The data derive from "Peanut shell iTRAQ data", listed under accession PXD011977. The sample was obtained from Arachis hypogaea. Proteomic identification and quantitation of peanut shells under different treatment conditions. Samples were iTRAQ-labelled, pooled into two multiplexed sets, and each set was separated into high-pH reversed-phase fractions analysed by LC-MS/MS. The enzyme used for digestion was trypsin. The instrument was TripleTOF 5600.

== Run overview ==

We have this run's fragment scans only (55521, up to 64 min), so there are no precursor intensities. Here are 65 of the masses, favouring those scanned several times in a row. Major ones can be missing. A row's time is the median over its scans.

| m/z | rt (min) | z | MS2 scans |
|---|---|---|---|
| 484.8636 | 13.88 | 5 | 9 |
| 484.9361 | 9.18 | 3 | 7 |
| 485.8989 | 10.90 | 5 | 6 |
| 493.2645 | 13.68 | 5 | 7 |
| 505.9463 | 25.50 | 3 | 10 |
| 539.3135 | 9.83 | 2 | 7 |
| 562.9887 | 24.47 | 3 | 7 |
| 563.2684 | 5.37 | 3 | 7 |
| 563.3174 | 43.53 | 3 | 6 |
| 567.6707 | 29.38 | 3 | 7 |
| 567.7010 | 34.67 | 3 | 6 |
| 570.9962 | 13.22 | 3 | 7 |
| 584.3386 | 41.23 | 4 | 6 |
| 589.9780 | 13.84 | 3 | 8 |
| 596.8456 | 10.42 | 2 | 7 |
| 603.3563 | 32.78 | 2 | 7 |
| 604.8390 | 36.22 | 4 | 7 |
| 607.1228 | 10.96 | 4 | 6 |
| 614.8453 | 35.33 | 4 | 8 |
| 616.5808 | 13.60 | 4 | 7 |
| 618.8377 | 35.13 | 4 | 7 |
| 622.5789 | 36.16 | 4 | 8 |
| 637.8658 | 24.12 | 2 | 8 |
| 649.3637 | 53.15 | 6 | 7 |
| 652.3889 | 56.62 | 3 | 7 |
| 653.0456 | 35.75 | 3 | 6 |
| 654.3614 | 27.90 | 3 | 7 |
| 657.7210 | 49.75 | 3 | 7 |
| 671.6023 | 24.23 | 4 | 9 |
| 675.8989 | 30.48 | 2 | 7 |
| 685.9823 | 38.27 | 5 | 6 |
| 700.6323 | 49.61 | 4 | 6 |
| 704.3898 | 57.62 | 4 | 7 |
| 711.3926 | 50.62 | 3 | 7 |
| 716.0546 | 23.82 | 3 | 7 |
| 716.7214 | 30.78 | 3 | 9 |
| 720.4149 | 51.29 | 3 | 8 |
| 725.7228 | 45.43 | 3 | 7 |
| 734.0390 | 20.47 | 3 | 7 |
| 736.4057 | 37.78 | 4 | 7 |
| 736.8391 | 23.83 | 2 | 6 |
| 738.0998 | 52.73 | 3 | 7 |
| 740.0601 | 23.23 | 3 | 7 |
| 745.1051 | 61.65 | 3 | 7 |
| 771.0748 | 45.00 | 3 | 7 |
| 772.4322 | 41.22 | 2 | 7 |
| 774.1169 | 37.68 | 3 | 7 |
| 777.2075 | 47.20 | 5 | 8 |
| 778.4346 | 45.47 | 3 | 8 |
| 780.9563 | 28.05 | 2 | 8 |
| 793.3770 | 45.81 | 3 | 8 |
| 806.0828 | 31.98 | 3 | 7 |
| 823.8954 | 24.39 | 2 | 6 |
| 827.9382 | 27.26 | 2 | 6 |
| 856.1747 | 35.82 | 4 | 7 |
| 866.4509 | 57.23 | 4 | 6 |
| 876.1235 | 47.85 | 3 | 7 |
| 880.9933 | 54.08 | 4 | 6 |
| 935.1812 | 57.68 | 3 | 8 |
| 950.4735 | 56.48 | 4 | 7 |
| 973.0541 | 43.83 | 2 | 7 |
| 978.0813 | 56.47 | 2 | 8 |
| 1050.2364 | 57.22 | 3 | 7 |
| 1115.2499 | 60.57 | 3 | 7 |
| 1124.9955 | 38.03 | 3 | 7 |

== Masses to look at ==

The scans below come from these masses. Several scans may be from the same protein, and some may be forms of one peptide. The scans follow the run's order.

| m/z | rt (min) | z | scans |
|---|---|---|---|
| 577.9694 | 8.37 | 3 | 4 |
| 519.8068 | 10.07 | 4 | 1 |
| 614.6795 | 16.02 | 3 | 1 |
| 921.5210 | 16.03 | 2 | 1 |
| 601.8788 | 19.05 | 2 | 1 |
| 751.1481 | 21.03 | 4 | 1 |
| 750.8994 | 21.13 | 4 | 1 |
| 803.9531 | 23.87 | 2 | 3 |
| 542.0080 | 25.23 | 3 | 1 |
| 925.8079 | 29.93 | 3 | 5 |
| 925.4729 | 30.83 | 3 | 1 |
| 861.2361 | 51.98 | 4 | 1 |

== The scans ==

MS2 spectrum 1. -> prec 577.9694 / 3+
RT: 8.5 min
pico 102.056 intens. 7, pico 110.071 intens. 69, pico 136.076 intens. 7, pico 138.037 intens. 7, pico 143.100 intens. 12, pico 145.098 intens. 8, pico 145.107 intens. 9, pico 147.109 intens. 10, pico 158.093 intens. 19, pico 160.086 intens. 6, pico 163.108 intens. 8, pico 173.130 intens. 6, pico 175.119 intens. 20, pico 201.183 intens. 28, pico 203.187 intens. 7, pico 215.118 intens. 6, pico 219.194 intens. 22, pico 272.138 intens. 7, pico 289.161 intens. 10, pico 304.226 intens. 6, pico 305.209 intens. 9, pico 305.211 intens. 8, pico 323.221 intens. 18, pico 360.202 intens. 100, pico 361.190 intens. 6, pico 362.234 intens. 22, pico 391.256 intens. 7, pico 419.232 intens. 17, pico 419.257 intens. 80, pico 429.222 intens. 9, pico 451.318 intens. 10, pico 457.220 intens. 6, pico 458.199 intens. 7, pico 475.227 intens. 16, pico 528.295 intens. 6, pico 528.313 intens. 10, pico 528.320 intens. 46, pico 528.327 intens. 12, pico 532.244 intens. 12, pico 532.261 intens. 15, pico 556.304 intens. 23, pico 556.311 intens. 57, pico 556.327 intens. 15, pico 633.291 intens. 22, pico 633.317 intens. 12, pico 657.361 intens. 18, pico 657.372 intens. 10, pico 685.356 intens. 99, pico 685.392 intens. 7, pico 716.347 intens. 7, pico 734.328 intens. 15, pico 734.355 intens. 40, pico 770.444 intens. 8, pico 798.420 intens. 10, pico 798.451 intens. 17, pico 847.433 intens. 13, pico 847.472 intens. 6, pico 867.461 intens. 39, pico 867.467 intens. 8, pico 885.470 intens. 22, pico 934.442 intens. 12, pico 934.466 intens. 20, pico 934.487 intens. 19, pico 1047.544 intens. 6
Interpreted peaks: 175.119 = y1 +R, 289.161 = y3 +GG, 360.202 = y4 +A, 475.227 = y5 +N(deam), 532.244 = y6 +G, 633.291 = y7 +T, 734.355 = y8 +T, 847.433 = y9 +L, 934.466 = y10 +S, 1047.544 = y11 +L, 362.234 = b1 +(itraq8)-G, 419.257 = b2 +G, 556.311 = b3 +H, 685.356 = b4 +E, 798.451 = b5 +L, 885.470 = b6 +S, 158.093 = y1-NH3, 215.118 = y2-NH3, 272.138 = y3-NH3, 458.199 = y5-NH3, 867.461 = b6-H2O, 391.256 = a2, 528.320 = a3, 657.361 = a4, 770.444 = a5, 102.056 = imm. E, 110.071 = imm. H, 305.211 = intact tag
Best hit: (itraq8)-GGHELSLTTGN(deam)AGGR [high, 98%]
Source protein: Superoxide dismutase [Cu-Zn] (Ahy_A03g016970, A0A445E4U2)

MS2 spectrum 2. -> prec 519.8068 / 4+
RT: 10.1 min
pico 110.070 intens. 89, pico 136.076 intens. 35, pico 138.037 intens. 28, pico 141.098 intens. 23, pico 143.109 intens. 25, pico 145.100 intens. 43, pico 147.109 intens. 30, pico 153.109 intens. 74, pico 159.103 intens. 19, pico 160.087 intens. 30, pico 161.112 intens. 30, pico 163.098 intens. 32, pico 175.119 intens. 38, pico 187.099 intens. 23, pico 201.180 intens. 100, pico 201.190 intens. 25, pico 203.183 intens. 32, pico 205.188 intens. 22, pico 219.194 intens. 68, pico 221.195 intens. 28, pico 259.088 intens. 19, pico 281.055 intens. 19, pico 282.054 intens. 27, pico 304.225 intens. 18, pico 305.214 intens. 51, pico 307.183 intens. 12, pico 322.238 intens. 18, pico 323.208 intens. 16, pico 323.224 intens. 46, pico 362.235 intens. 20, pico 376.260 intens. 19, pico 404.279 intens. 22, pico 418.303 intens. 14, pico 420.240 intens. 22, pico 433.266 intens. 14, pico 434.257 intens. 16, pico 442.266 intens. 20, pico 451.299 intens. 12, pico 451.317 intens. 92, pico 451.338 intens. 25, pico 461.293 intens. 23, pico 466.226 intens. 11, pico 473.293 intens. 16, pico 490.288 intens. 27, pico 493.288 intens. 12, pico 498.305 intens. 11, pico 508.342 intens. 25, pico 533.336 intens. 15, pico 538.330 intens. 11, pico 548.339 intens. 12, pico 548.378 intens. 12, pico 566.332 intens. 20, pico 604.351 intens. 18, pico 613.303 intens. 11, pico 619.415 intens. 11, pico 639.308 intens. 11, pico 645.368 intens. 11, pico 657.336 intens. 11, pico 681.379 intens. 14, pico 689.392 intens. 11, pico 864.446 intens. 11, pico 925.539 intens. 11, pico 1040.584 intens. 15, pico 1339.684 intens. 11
Interpreted peaks: no assignments
Best hit: no reliable match

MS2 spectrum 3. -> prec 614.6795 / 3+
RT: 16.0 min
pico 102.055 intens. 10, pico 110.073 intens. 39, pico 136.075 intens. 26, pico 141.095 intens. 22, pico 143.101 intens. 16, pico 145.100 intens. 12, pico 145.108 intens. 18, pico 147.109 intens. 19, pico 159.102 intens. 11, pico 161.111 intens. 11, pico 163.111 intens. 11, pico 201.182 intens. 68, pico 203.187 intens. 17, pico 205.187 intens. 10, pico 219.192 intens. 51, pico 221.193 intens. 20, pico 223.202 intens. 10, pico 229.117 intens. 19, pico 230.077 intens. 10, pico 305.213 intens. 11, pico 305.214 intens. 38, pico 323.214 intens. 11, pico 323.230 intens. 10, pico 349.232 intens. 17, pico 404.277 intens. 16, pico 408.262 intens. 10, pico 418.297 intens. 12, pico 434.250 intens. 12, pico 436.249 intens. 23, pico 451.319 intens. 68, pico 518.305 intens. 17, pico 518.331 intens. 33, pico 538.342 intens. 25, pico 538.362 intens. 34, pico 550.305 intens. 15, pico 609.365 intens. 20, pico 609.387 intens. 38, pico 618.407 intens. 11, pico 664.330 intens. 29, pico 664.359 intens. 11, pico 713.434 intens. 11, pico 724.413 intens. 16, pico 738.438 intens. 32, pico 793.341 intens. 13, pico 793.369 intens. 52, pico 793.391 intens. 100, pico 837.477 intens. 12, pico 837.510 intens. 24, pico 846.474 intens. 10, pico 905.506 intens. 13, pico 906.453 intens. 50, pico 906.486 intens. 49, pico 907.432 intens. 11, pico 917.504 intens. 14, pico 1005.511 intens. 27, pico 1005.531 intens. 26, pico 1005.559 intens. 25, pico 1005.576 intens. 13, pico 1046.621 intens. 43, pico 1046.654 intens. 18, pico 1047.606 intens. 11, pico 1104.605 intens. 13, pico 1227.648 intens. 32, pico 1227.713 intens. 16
Interpreted peaks: 451.319 = y1 +K(itraq8), 538.342 = y2 +S, 609.387 = y3 +A, 738.438 = y4 +E, 837.510 = y5 +V, 436.249 = b1 +(itraq8)-M, 550.305 = b2 +N, 664.330 = b3 +N, 793.391 = b4 +E, 906.453 = b5 +L, 1005.531 = b6 +V, 1104.605 = b7 +V, 408.262 = a1, 102.055 = imm. E, 305.213 = intact tag
Best hit: (itraq8)-MNNELVVEASK(itraq8) [high, 99%]
Source protein: MAR-binding filament-like protein (Ahy_A07g037363, A0A445CII2)

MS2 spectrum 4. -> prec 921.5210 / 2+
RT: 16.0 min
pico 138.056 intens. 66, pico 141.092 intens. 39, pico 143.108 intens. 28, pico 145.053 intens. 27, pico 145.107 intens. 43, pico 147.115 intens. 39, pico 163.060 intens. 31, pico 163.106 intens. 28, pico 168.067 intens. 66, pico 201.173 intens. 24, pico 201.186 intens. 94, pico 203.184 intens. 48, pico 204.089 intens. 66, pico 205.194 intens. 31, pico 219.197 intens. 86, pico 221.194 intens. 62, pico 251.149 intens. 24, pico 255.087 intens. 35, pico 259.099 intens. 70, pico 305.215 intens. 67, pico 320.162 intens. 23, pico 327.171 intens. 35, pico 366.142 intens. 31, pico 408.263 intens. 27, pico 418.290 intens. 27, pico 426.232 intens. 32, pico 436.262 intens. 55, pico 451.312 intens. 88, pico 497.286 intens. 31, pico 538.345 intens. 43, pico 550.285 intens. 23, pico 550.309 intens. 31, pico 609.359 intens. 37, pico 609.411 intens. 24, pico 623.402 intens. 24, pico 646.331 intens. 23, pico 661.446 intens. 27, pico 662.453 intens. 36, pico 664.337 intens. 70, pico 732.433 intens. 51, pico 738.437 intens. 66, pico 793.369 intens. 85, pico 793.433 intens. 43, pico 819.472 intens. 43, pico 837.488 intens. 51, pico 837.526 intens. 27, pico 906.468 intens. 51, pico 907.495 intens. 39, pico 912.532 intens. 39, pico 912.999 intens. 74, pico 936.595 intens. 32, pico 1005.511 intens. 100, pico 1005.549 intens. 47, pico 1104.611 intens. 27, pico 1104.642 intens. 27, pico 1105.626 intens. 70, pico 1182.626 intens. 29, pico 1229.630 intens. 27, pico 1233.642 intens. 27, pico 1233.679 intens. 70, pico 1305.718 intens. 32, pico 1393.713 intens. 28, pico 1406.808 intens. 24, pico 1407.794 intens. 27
Same neutral mass as scan 3, in a different charge state and at about the same time. The peaks in common include that scan's b3, b5, b6, b7, y1, y2 and y4.
Interpreted peaks: 451.312 = y1 +K(itraq8), 538.345 = y2 +S, 738.437 = y4 +EA, 837.488 = y5 +V, 436.262 = b1 +(itraq8)-M, 550.285 = b2 +N, 664.337 = b3 +N, 793.369 = b4 +E, 906.468 = b5 +L, 1005.549 = b6 +V, 1104.611 = b7 +V, 1233.642 = b8 +E, 819.472 = y5-H2O, 646.331 = b3-H2O, 408.263 = a1, 912.999 = p-NH3^2+, 305.215 = intact tag
Best hit: (itraq8)-MNNELVVEASK(itraq8) [high, 99%]
Source protein: MAR-binding filament-like protein (Ahy_A07g037363, A0A445CII2)

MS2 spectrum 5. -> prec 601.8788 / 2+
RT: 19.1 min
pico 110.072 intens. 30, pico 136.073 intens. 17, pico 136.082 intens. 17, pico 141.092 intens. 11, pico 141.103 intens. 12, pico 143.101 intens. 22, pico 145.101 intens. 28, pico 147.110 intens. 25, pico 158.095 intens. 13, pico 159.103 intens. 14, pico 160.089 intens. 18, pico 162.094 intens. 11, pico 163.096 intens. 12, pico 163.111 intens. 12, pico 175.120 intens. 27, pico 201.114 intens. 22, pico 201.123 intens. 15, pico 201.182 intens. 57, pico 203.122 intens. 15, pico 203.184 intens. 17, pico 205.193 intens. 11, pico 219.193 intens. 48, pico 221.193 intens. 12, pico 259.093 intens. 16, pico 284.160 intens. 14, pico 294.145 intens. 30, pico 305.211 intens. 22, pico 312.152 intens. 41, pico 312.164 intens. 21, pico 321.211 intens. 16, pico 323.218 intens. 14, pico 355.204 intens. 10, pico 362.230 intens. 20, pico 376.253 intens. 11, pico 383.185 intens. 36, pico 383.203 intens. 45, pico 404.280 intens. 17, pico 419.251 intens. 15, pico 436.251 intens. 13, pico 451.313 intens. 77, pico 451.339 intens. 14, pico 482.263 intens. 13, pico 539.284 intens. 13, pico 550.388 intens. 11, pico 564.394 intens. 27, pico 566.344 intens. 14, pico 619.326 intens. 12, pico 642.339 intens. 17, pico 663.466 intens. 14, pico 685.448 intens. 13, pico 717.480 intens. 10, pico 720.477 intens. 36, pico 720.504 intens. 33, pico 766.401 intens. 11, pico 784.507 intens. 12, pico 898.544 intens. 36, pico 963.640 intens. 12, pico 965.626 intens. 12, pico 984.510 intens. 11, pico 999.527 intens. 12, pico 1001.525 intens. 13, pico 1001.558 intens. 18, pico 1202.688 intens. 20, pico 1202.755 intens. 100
Interpreted peaks: 175.120 = y1 +R, 685.448 = y6, 784.507 = y7 +V, 419.251 = b1 +(itraq8)-N, 158.095 = y1-NH3, 1202.755 = p, 305.211 = intact tag
Best hit: (itraq8)-NVVAQLVR [fairly high, 90%]
Source protein: (S)-2-hydroxy-acid oxidase (Ahy_A07g036955, A0A445CHH2)

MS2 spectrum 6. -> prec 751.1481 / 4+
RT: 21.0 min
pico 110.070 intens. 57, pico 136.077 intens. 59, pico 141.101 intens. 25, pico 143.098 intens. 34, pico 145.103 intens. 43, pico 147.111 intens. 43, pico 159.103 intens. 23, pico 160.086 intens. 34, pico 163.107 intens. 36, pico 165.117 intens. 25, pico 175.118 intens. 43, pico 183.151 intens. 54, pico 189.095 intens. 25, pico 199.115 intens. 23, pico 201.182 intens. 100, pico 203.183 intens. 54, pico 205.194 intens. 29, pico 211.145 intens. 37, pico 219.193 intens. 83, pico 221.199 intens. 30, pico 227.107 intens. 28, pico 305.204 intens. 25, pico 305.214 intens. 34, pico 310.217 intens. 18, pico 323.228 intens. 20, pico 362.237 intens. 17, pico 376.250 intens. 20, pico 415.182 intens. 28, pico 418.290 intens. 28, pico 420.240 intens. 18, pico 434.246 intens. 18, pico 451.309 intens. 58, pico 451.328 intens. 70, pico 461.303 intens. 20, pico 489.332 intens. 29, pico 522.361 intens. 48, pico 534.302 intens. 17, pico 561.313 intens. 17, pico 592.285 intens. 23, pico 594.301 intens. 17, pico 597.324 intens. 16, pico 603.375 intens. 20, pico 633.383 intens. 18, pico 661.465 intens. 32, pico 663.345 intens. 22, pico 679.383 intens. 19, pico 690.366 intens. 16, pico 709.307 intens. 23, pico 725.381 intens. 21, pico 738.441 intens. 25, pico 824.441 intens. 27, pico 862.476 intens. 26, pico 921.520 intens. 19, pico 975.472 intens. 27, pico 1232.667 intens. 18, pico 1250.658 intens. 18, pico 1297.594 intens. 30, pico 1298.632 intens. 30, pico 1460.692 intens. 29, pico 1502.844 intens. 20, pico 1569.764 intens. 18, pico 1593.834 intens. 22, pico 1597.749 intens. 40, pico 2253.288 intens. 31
Interpreted peaks: 451.328 = y1 +K(itraq8), 522.361 = y2 +A, 738.441 = y4 +SQ(deam), 597.324 = b2 +(itraq8)-EY, 725.381 = b3 +Q, 975.472 = b5 +YS, 592.285 = b7^2+ +AH, 1460.692 = b9 +NY, 1597.749 = b10 +H, 434.246 = y5-H2O^2+, 110.070 = imm. H, 136.077 = imm. Y, 305.214 = intact tag
Best hit: (itraq8)-EYQYSAHNYHPIPIVFSQ(deam)AK(itraq8) [medium, 65%] / (itraq8)-EYQYSAHNYHPIPIVFSQAK(itraq8) picked at isotope +1 [very low, 5%]
Source protein: Ornithine aminotransferase (Ahy_A03g010236, A0A445DM37), if the peptide is right

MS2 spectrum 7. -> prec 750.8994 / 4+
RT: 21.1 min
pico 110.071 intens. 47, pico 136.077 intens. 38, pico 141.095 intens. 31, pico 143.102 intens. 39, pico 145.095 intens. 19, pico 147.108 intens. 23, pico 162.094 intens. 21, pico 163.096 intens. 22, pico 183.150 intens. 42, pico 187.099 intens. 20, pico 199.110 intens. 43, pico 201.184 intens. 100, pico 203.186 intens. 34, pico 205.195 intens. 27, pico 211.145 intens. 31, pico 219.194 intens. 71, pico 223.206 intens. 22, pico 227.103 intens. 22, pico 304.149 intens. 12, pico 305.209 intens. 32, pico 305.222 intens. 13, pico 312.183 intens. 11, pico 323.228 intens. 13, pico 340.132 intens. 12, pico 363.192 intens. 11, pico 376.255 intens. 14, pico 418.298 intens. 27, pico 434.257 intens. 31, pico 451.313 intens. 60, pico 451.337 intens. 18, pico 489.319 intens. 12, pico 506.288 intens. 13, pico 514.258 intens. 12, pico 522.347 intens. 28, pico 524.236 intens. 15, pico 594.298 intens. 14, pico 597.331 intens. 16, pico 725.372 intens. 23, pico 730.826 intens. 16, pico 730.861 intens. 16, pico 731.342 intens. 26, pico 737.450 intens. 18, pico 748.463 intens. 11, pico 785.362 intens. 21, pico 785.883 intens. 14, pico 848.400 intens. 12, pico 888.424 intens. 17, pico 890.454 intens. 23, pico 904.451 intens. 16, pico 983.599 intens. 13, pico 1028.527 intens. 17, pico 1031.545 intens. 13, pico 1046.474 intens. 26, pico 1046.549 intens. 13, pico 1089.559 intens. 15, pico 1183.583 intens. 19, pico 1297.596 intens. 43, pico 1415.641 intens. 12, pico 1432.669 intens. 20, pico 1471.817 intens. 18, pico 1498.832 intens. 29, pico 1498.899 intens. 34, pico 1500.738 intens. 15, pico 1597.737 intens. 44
Interpreted peaks: 451.313 = y1 +K(itraq8), 522.347 = y2 +A, 737.450 = y4 +SQ, 983.599 = y6 +VF, 434.257 = b1 +(itraq8)-E, 725.372 = b3 +YQ, 888.424 = b4 +Y, 1183.583 = b7 +SAH, 1297.596 = b8 +N, 1597.737 = b10 +YH, 904.451 = b12^2+ +PI, 110.071 = imm. H, 136.077 = imm. Y
Best hit: (itraq8)-EYQYSAHNYHPIPIVFSQAK(itraq8) [high, 99%]
Source protein: Ornithine aminotransferase (Ahy_A03g010236, A0A445DM37)

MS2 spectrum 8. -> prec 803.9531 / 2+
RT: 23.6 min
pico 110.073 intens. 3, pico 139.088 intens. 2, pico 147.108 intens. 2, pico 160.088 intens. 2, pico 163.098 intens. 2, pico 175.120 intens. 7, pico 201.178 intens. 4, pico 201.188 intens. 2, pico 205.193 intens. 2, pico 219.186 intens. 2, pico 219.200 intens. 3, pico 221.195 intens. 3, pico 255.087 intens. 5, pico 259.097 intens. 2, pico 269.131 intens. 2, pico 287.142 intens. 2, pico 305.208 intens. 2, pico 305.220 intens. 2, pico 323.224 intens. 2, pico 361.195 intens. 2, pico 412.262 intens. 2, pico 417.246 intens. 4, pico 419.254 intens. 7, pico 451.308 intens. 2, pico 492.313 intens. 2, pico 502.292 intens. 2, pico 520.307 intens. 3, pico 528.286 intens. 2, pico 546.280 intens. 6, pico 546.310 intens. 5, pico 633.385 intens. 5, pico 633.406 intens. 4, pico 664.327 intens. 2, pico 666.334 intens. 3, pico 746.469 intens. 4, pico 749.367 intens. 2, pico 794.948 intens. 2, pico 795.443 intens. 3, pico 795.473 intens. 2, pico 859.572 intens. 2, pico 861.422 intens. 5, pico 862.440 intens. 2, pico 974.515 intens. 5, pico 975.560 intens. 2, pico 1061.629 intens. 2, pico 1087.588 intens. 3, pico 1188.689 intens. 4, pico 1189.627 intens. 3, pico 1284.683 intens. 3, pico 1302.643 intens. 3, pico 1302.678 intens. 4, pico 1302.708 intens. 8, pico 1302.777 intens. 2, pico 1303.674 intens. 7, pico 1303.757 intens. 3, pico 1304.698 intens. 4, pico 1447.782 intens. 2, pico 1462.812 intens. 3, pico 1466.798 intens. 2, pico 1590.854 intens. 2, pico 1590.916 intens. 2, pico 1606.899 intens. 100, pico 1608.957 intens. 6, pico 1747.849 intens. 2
Interpreted peaks: 175.120 = y1 +R, 417.246 = y3 +LE, 546.280 = y4 +E, 861.422 = y7 +LSD, 974.515 = y8 +I, 1087.588 = y9 +L, 419.254 = b1 +(itraq8)-N, 520.307 = b2 +T, 633.385 = b3 +L, 746.469 = b4 +I, 859.572 = b5 +L, 1061.629 = b7 +SD, 1303.757 = b9 +EL, 528.286 = y4-H2O, 502.292 = b2-H2O, 492.313 = a2, 794.948 = p-H2O^2+, 795.443 = p-NH3^2+, 1606.899 = p
Best hit: (itraq8)-NTLILSDELER [high, 99%]
Source protein: MAR-binding filament-like protein (Ahy_A07g037363, A0A445CII2)

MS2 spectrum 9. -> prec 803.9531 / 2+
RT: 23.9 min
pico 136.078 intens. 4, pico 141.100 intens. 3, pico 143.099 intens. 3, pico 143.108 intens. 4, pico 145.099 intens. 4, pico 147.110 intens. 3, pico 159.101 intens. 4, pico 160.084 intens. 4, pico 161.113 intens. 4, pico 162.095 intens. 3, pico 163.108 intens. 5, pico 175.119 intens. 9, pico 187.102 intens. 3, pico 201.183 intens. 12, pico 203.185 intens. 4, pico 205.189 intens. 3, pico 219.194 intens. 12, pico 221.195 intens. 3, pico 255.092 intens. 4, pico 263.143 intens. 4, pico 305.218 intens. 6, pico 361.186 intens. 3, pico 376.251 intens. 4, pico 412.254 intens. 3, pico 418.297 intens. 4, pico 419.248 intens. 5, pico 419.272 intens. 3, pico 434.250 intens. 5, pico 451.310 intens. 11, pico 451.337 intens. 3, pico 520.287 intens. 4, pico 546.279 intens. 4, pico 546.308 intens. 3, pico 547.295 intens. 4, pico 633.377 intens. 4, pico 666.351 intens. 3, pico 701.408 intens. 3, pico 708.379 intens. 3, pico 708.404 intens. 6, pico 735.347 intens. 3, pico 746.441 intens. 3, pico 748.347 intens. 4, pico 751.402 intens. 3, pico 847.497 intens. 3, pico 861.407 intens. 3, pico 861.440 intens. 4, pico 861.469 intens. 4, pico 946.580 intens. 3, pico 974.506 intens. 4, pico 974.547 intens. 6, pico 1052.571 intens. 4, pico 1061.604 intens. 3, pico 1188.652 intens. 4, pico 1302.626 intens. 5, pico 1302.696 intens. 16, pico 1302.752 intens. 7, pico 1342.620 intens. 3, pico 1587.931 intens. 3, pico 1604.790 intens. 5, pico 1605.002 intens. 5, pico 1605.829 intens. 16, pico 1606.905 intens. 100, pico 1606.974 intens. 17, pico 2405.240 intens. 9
The same precursor as scan 8 and at about the same time. Recurring here: that scan's b1, b3, y1, y4, y7 and y8.
Interpreted peaks: 175.119 = y1 +R, 546.279 = y4 +ELE, 748.347 = y6 +SD, 861.440 = y7 +L, 974.506 = y8 +I, 1188.652 = y10 +TL, 419.248 = b1 +(itraq8)-N, 633.377 = b3 +TL, 946.580 = b6 +ILS, 1061.604 = b7 +D
Best hit: (itraq8)-NTLILSDELER [fairly high, 90%]
Source protein: MAR-binding filament-like protein (Ahy_A07g037363, A0A445CII2)

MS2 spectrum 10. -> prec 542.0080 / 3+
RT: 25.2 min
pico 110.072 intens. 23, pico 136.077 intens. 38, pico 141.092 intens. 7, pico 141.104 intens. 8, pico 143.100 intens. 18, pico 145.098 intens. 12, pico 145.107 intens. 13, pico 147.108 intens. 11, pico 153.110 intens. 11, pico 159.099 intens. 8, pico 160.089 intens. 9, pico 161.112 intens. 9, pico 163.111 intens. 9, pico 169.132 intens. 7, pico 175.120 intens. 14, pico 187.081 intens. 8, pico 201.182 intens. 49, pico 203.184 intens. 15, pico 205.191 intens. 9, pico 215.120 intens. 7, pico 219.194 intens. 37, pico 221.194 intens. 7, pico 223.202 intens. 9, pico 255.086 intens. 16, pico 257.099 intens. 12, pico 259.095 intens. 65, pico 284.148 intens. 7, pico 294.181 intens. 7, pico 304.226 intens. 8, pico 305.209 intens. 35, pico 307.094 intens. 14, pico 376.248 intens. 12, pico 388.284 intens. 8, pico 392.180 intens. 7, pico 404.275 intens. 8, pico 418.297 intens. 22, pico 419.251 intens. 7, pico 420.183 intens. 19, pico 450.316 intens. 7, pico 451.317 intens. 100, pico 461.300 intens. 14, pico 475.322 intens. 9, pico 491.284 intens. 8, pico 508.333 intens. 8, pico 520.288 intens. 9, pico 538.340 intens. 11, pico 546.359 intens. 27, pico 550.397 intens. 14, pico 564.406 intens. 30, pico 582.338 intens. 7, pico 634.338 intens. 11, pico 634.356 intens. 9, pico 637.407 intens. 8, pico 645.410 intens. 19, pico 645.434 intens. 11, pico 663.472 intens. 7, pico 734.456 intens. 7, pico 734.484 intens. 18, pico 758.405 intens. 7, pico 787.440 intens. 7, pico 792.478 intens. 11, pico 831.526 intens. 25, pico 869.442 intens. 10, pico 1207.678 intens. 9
Interpreted peaks: no assignments
Best hit: unknown

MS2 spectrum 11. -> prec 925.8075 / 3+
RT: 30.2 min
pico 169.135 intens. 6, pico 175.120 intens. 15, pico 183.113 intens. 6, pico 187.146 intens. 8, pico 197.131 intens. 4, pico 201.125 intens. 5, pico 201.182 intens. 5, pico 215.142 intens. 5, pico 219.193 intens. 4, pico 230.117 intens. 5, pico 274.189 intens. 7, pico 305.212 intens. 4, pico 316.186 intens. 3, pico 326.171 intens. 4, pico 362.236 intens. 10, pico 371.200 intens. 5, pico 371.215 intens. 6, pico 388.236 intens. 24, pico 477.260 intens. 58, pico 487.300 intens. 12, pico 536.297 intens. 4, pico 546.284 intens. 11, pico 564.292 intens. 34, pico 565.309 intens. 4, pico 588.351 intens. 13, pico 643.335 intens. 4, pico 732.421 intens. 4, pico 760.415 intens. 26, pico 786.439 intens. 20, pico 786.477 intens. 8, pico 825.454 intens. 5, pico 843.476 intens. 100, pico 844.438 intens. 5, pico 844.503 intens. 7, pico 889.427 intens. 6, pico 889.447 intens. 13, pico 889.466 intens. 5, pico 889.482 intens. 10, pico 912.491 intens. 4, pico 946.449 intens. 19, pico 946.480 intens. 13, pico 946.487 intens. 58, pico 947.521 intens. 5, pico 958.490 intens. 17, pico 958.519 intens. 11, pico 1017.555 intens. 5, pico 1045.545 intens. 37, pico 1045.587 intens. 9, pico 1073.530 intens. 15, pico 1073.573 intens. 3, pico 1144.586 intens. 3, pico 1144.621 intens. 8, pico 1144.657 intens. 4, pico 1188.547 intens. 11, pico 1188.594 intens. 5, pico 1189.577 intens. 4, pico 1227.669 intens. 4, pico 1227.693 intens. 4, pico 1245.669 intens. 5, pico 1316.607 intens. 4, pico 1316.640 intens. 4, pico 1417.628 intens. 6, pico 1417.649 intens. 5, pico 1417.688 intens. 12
Interpreted peaks: 175.120 = y1 +R, 274.189 = y2 +V, 388.236 = y3 +N, 487.300 = y4 +V, 588.351 = y5 +T, 786.439 = y7 +PT, 843.476 = y8 +G, 958.490 = y9 +N(deam), 1073.530 = y10 +D, 1188.547 = y11 +D, 1316.607 = y12 +Q, 1417.649 = y13 +T, 362.236 = b1 +(itraq8)-G, 477.260 = b2 +N(deam), 564.292 = b3 +S, 760.415 = b5 +PV, 889.466 = b6 +E, 946.480 = b7 +G, 1045.545 = b8 +V, 1144.621 = b9 +V, 1245.669 = b10 +T, 371.200 = y3-NH3, 825.454 = y8-H2O, 546.284 = b3-H2O, 643.335 = b4-H2O, 1227.669 = b10-H2O, 536.297 = a3, 732.421 = a5, 1017.555 = a8, 169.135 = PV-CO internal, 183.113 = VT-H2O internal, 187.146 = TL-CO internal, 197.131 = PV internal, 201.125 = VT internal, 215.142 = TL internal, 316.186 = TLT internal, 326.171 = PVE internal, 305.212 = intact tag
Best hit: (itraq8)-GN(deam)SPVEGVVTLTQDDN(deam)GPTTVNVR [high, 99%]
Source protein: Superoxide dismutase [Cu-Zn] (Ahy_A03g016970, A0A445E4U2)

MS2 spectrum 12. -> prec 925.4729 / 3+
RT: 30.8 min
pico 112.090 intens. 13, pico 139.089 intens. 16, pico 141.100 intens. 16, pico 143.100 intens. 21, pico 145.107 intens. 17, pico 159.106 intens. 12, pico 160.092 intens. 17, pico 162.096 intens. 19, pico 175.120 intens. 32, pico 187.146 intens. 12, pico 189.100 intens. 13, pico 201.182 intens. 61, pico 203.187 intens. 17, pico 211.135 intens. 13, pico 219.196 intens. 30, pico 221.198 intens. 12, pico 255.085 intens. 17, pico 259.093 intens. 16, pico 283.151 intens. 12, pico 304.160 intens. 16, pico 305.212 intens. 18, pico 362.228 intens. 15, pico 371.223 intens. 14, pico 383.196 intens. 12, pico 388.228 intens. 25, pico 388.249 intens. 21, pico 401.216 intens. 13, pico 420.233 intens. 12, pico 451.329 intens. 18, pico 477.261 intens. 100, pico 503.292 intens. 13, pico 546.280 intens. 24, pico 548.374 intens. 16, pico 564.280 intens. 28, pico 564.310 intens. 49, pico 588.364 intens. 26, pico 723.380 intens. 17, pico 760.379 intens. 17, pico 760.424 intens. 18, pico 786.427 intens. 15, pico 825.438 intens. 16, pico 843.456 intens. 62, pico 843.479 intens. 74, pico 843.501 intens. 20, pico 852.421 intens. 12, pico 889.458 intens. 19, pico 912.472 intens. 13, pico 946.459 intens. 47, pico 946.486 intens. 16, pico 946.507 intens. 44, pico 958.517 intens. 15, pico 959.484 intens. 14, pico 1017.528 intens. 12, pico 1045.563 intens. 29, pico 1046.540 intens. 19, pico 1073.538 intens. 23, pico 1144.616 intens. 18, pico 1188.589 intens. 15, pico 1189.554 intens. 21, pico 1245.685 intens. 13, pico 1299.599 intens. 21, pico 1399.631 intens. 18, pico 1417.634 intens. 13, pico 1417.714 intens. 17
Relative to scan 11, this peptide measures about 1.00 Da lighter. Recurring here: scan 11's b6, b7, b8, b9, b10, y1, y3 and y8.
Interpreted peaks: 175.120 = y1 +R, 388.228 = y3 +NV, 843.479 = y8, 362.228 = b1 +(itraq8)-G, 477.261 = b2 +N(deam), 760.424 = b5 +SPV, 889.458 = b6 +E, 946.486 = b7 +G, 1045.563 = b8 +V, 1144.616 = b9 +V, 1245.685 = b10 +T, 1399.631 = y13-NH3, 546.280 = b3-H2O, 383.196 = PVEG internal, 305.212 = intact tag
Best hit: (itraq8)-GN(deam)SPVEGVVTLTQDDNGPTTVNVR [medium, 75%]
Source protein: Superoxide dismutase [Cu-Zn] (Ahy_A03g016970, A0A445E4U2), if the peptide is right

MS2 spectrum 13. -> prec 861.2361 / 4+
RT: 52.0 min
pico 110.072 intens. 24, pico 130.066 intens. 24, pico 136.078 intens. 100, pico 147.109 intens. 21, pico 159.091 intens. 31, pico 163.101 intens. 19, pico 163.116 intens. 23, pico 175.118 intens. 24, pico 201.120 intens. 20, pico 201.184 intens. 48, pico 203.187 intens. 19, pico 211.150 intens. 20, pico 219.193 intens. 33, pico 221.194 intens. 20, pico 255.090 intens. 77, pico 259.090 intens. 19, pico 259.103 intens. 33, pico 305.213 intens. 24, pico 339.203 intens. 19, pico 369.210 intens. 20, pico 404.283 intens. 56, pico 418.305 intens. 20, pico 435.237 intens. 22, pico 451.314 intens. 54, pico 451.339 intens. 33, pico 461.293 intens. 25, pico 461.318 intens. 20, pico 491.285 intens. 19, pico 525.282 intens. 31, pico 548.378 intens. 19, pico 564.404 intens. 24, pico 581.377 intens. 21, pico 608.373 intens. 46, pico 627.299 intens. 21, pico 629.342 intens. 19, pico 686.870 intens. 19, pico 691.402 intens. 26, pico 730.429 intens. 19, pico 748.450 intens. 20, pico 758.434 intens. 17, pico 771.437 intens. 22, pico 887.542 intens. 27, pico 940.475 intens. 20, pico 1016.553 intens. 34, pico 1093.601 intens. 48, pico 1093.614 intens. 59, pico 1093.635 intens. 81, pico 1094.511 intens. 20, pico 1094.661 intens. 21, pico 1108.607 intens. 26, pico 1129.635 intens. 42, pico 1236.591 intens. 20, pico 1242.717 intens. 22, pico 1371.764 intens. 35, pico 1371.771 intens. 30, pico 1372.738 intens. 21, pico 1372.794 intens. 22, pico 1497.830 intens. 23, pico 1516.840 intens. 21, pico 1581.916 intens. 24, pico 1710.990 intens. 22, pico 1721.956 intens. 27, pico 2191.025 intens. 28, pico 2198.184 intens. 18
Interpreted peaks: 451.314 = y1 +K(itraq8), 564.404 = y2 +L, 1093.614 = y7, 491.285 = b2 +(itraq8)-GE, 435.237 = b6^2+, 1016.553 = b7 +F, 1129.635 = b8 +L, 1242.717 = b9 +L, 1371.764 = b10 +E, 1581.916 = b12 +PI, 339.203 = PIQ internal, 110.072 = imm. H, 136.078 = imm. Y, 305.213 = intact tag
Best hit: (itraq8)-GEHIAGFLLEPIQGEAGVIIPPDGYLK(itraq8) [fairly high, 90%]
Source protein: Ornithine aminotransferase (Ahy_A03g010236, A0A445DM37)

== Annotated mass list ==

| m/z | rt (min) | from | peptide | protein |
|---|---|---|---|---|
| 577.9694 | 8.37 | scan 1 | (itraq8)-GGHELSLTTGN(deam)AGGR | Superoxide dismutase [Cu-Zn] (A0A445E4U2) |
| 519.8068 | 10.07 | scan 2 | unknown | - |
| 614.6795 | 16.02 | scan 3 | (itraq8)-MNNELVVEASK(itraq8) | MAR-binding filament-like protein (A0A445CII2) |
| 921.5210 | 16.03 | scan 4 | (itraq8)-MNNELVVEASK(itraq8) | MAR-binding filament-like protein (A0A445CII2) |
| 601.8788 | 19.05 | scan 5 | (itraq8)-NVVAQLVR | (S)-2-hydroxy-acid oxidase (A0A445CHH2) |
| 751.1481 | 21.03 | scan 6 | (itraq8)-EYQYSAHNYHPIPIVFSQ(deam)AK(itraq8) (uncertain) | Ornithine aminotransferase (A0A445DM37), if the peptide is right |
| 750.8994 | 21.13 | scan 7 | (itraq8)-EYQYSAHNYHPIPIVFSQAK(itraq8) | Ornithine aminotransferase (A0A445DM37) |
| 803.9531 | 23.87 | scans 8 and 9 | (itraq8)-NTLILSDELER | MAR-binding filament-like protein (A0A445CII2) |
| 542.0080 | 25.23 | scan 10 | unknown | - |
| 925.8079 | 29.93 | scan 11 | (itraq8)-GN(deam)SPVEGVVTLTQDDN(deam)GPTTVNVR | Superoxide dismutase [Cu-Zn] (A0A445E4U2) |
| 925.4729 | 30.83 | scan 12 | (itraq8)-GN(deam)SPVEGVVTLTQDDNGPTTVNVR (uncertain) | Superoxide dismutase [Cu-Zn] (A0A445E4U2), if the peptide is right |
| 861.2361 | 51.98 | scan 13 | (itraq8)-GEHIAGFLLEPIQGEAGVIIPPDGYLK(itraq8) | Ornithine aminotransferase (A0A445DM37) |

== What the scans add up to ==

- Scans 1 and 11: 2 peptides of Superoxide dismutase [Cu-Zn] (Ahy_A03g016970, A0A445E4U2). These scans cover residues 64-87 and 182-196 of its 207 residues. Scan 12 may belong here too.
- Scans 3, 4, 8 and 9: 2 peptides of MAR-binding filament-like protein (Ahy_A07g037363, A0A445CII2). These scans cover residues 443-453 and 580-590 of its 706 residues.
- Scans 7 and 13: 2 peptides of Ornithine aminotransferase (Ahy_A03g010236, A0A445DM37). These scans cover residues 41-60 and 217-243 of its 472 residues. Scan 6 may belong here too.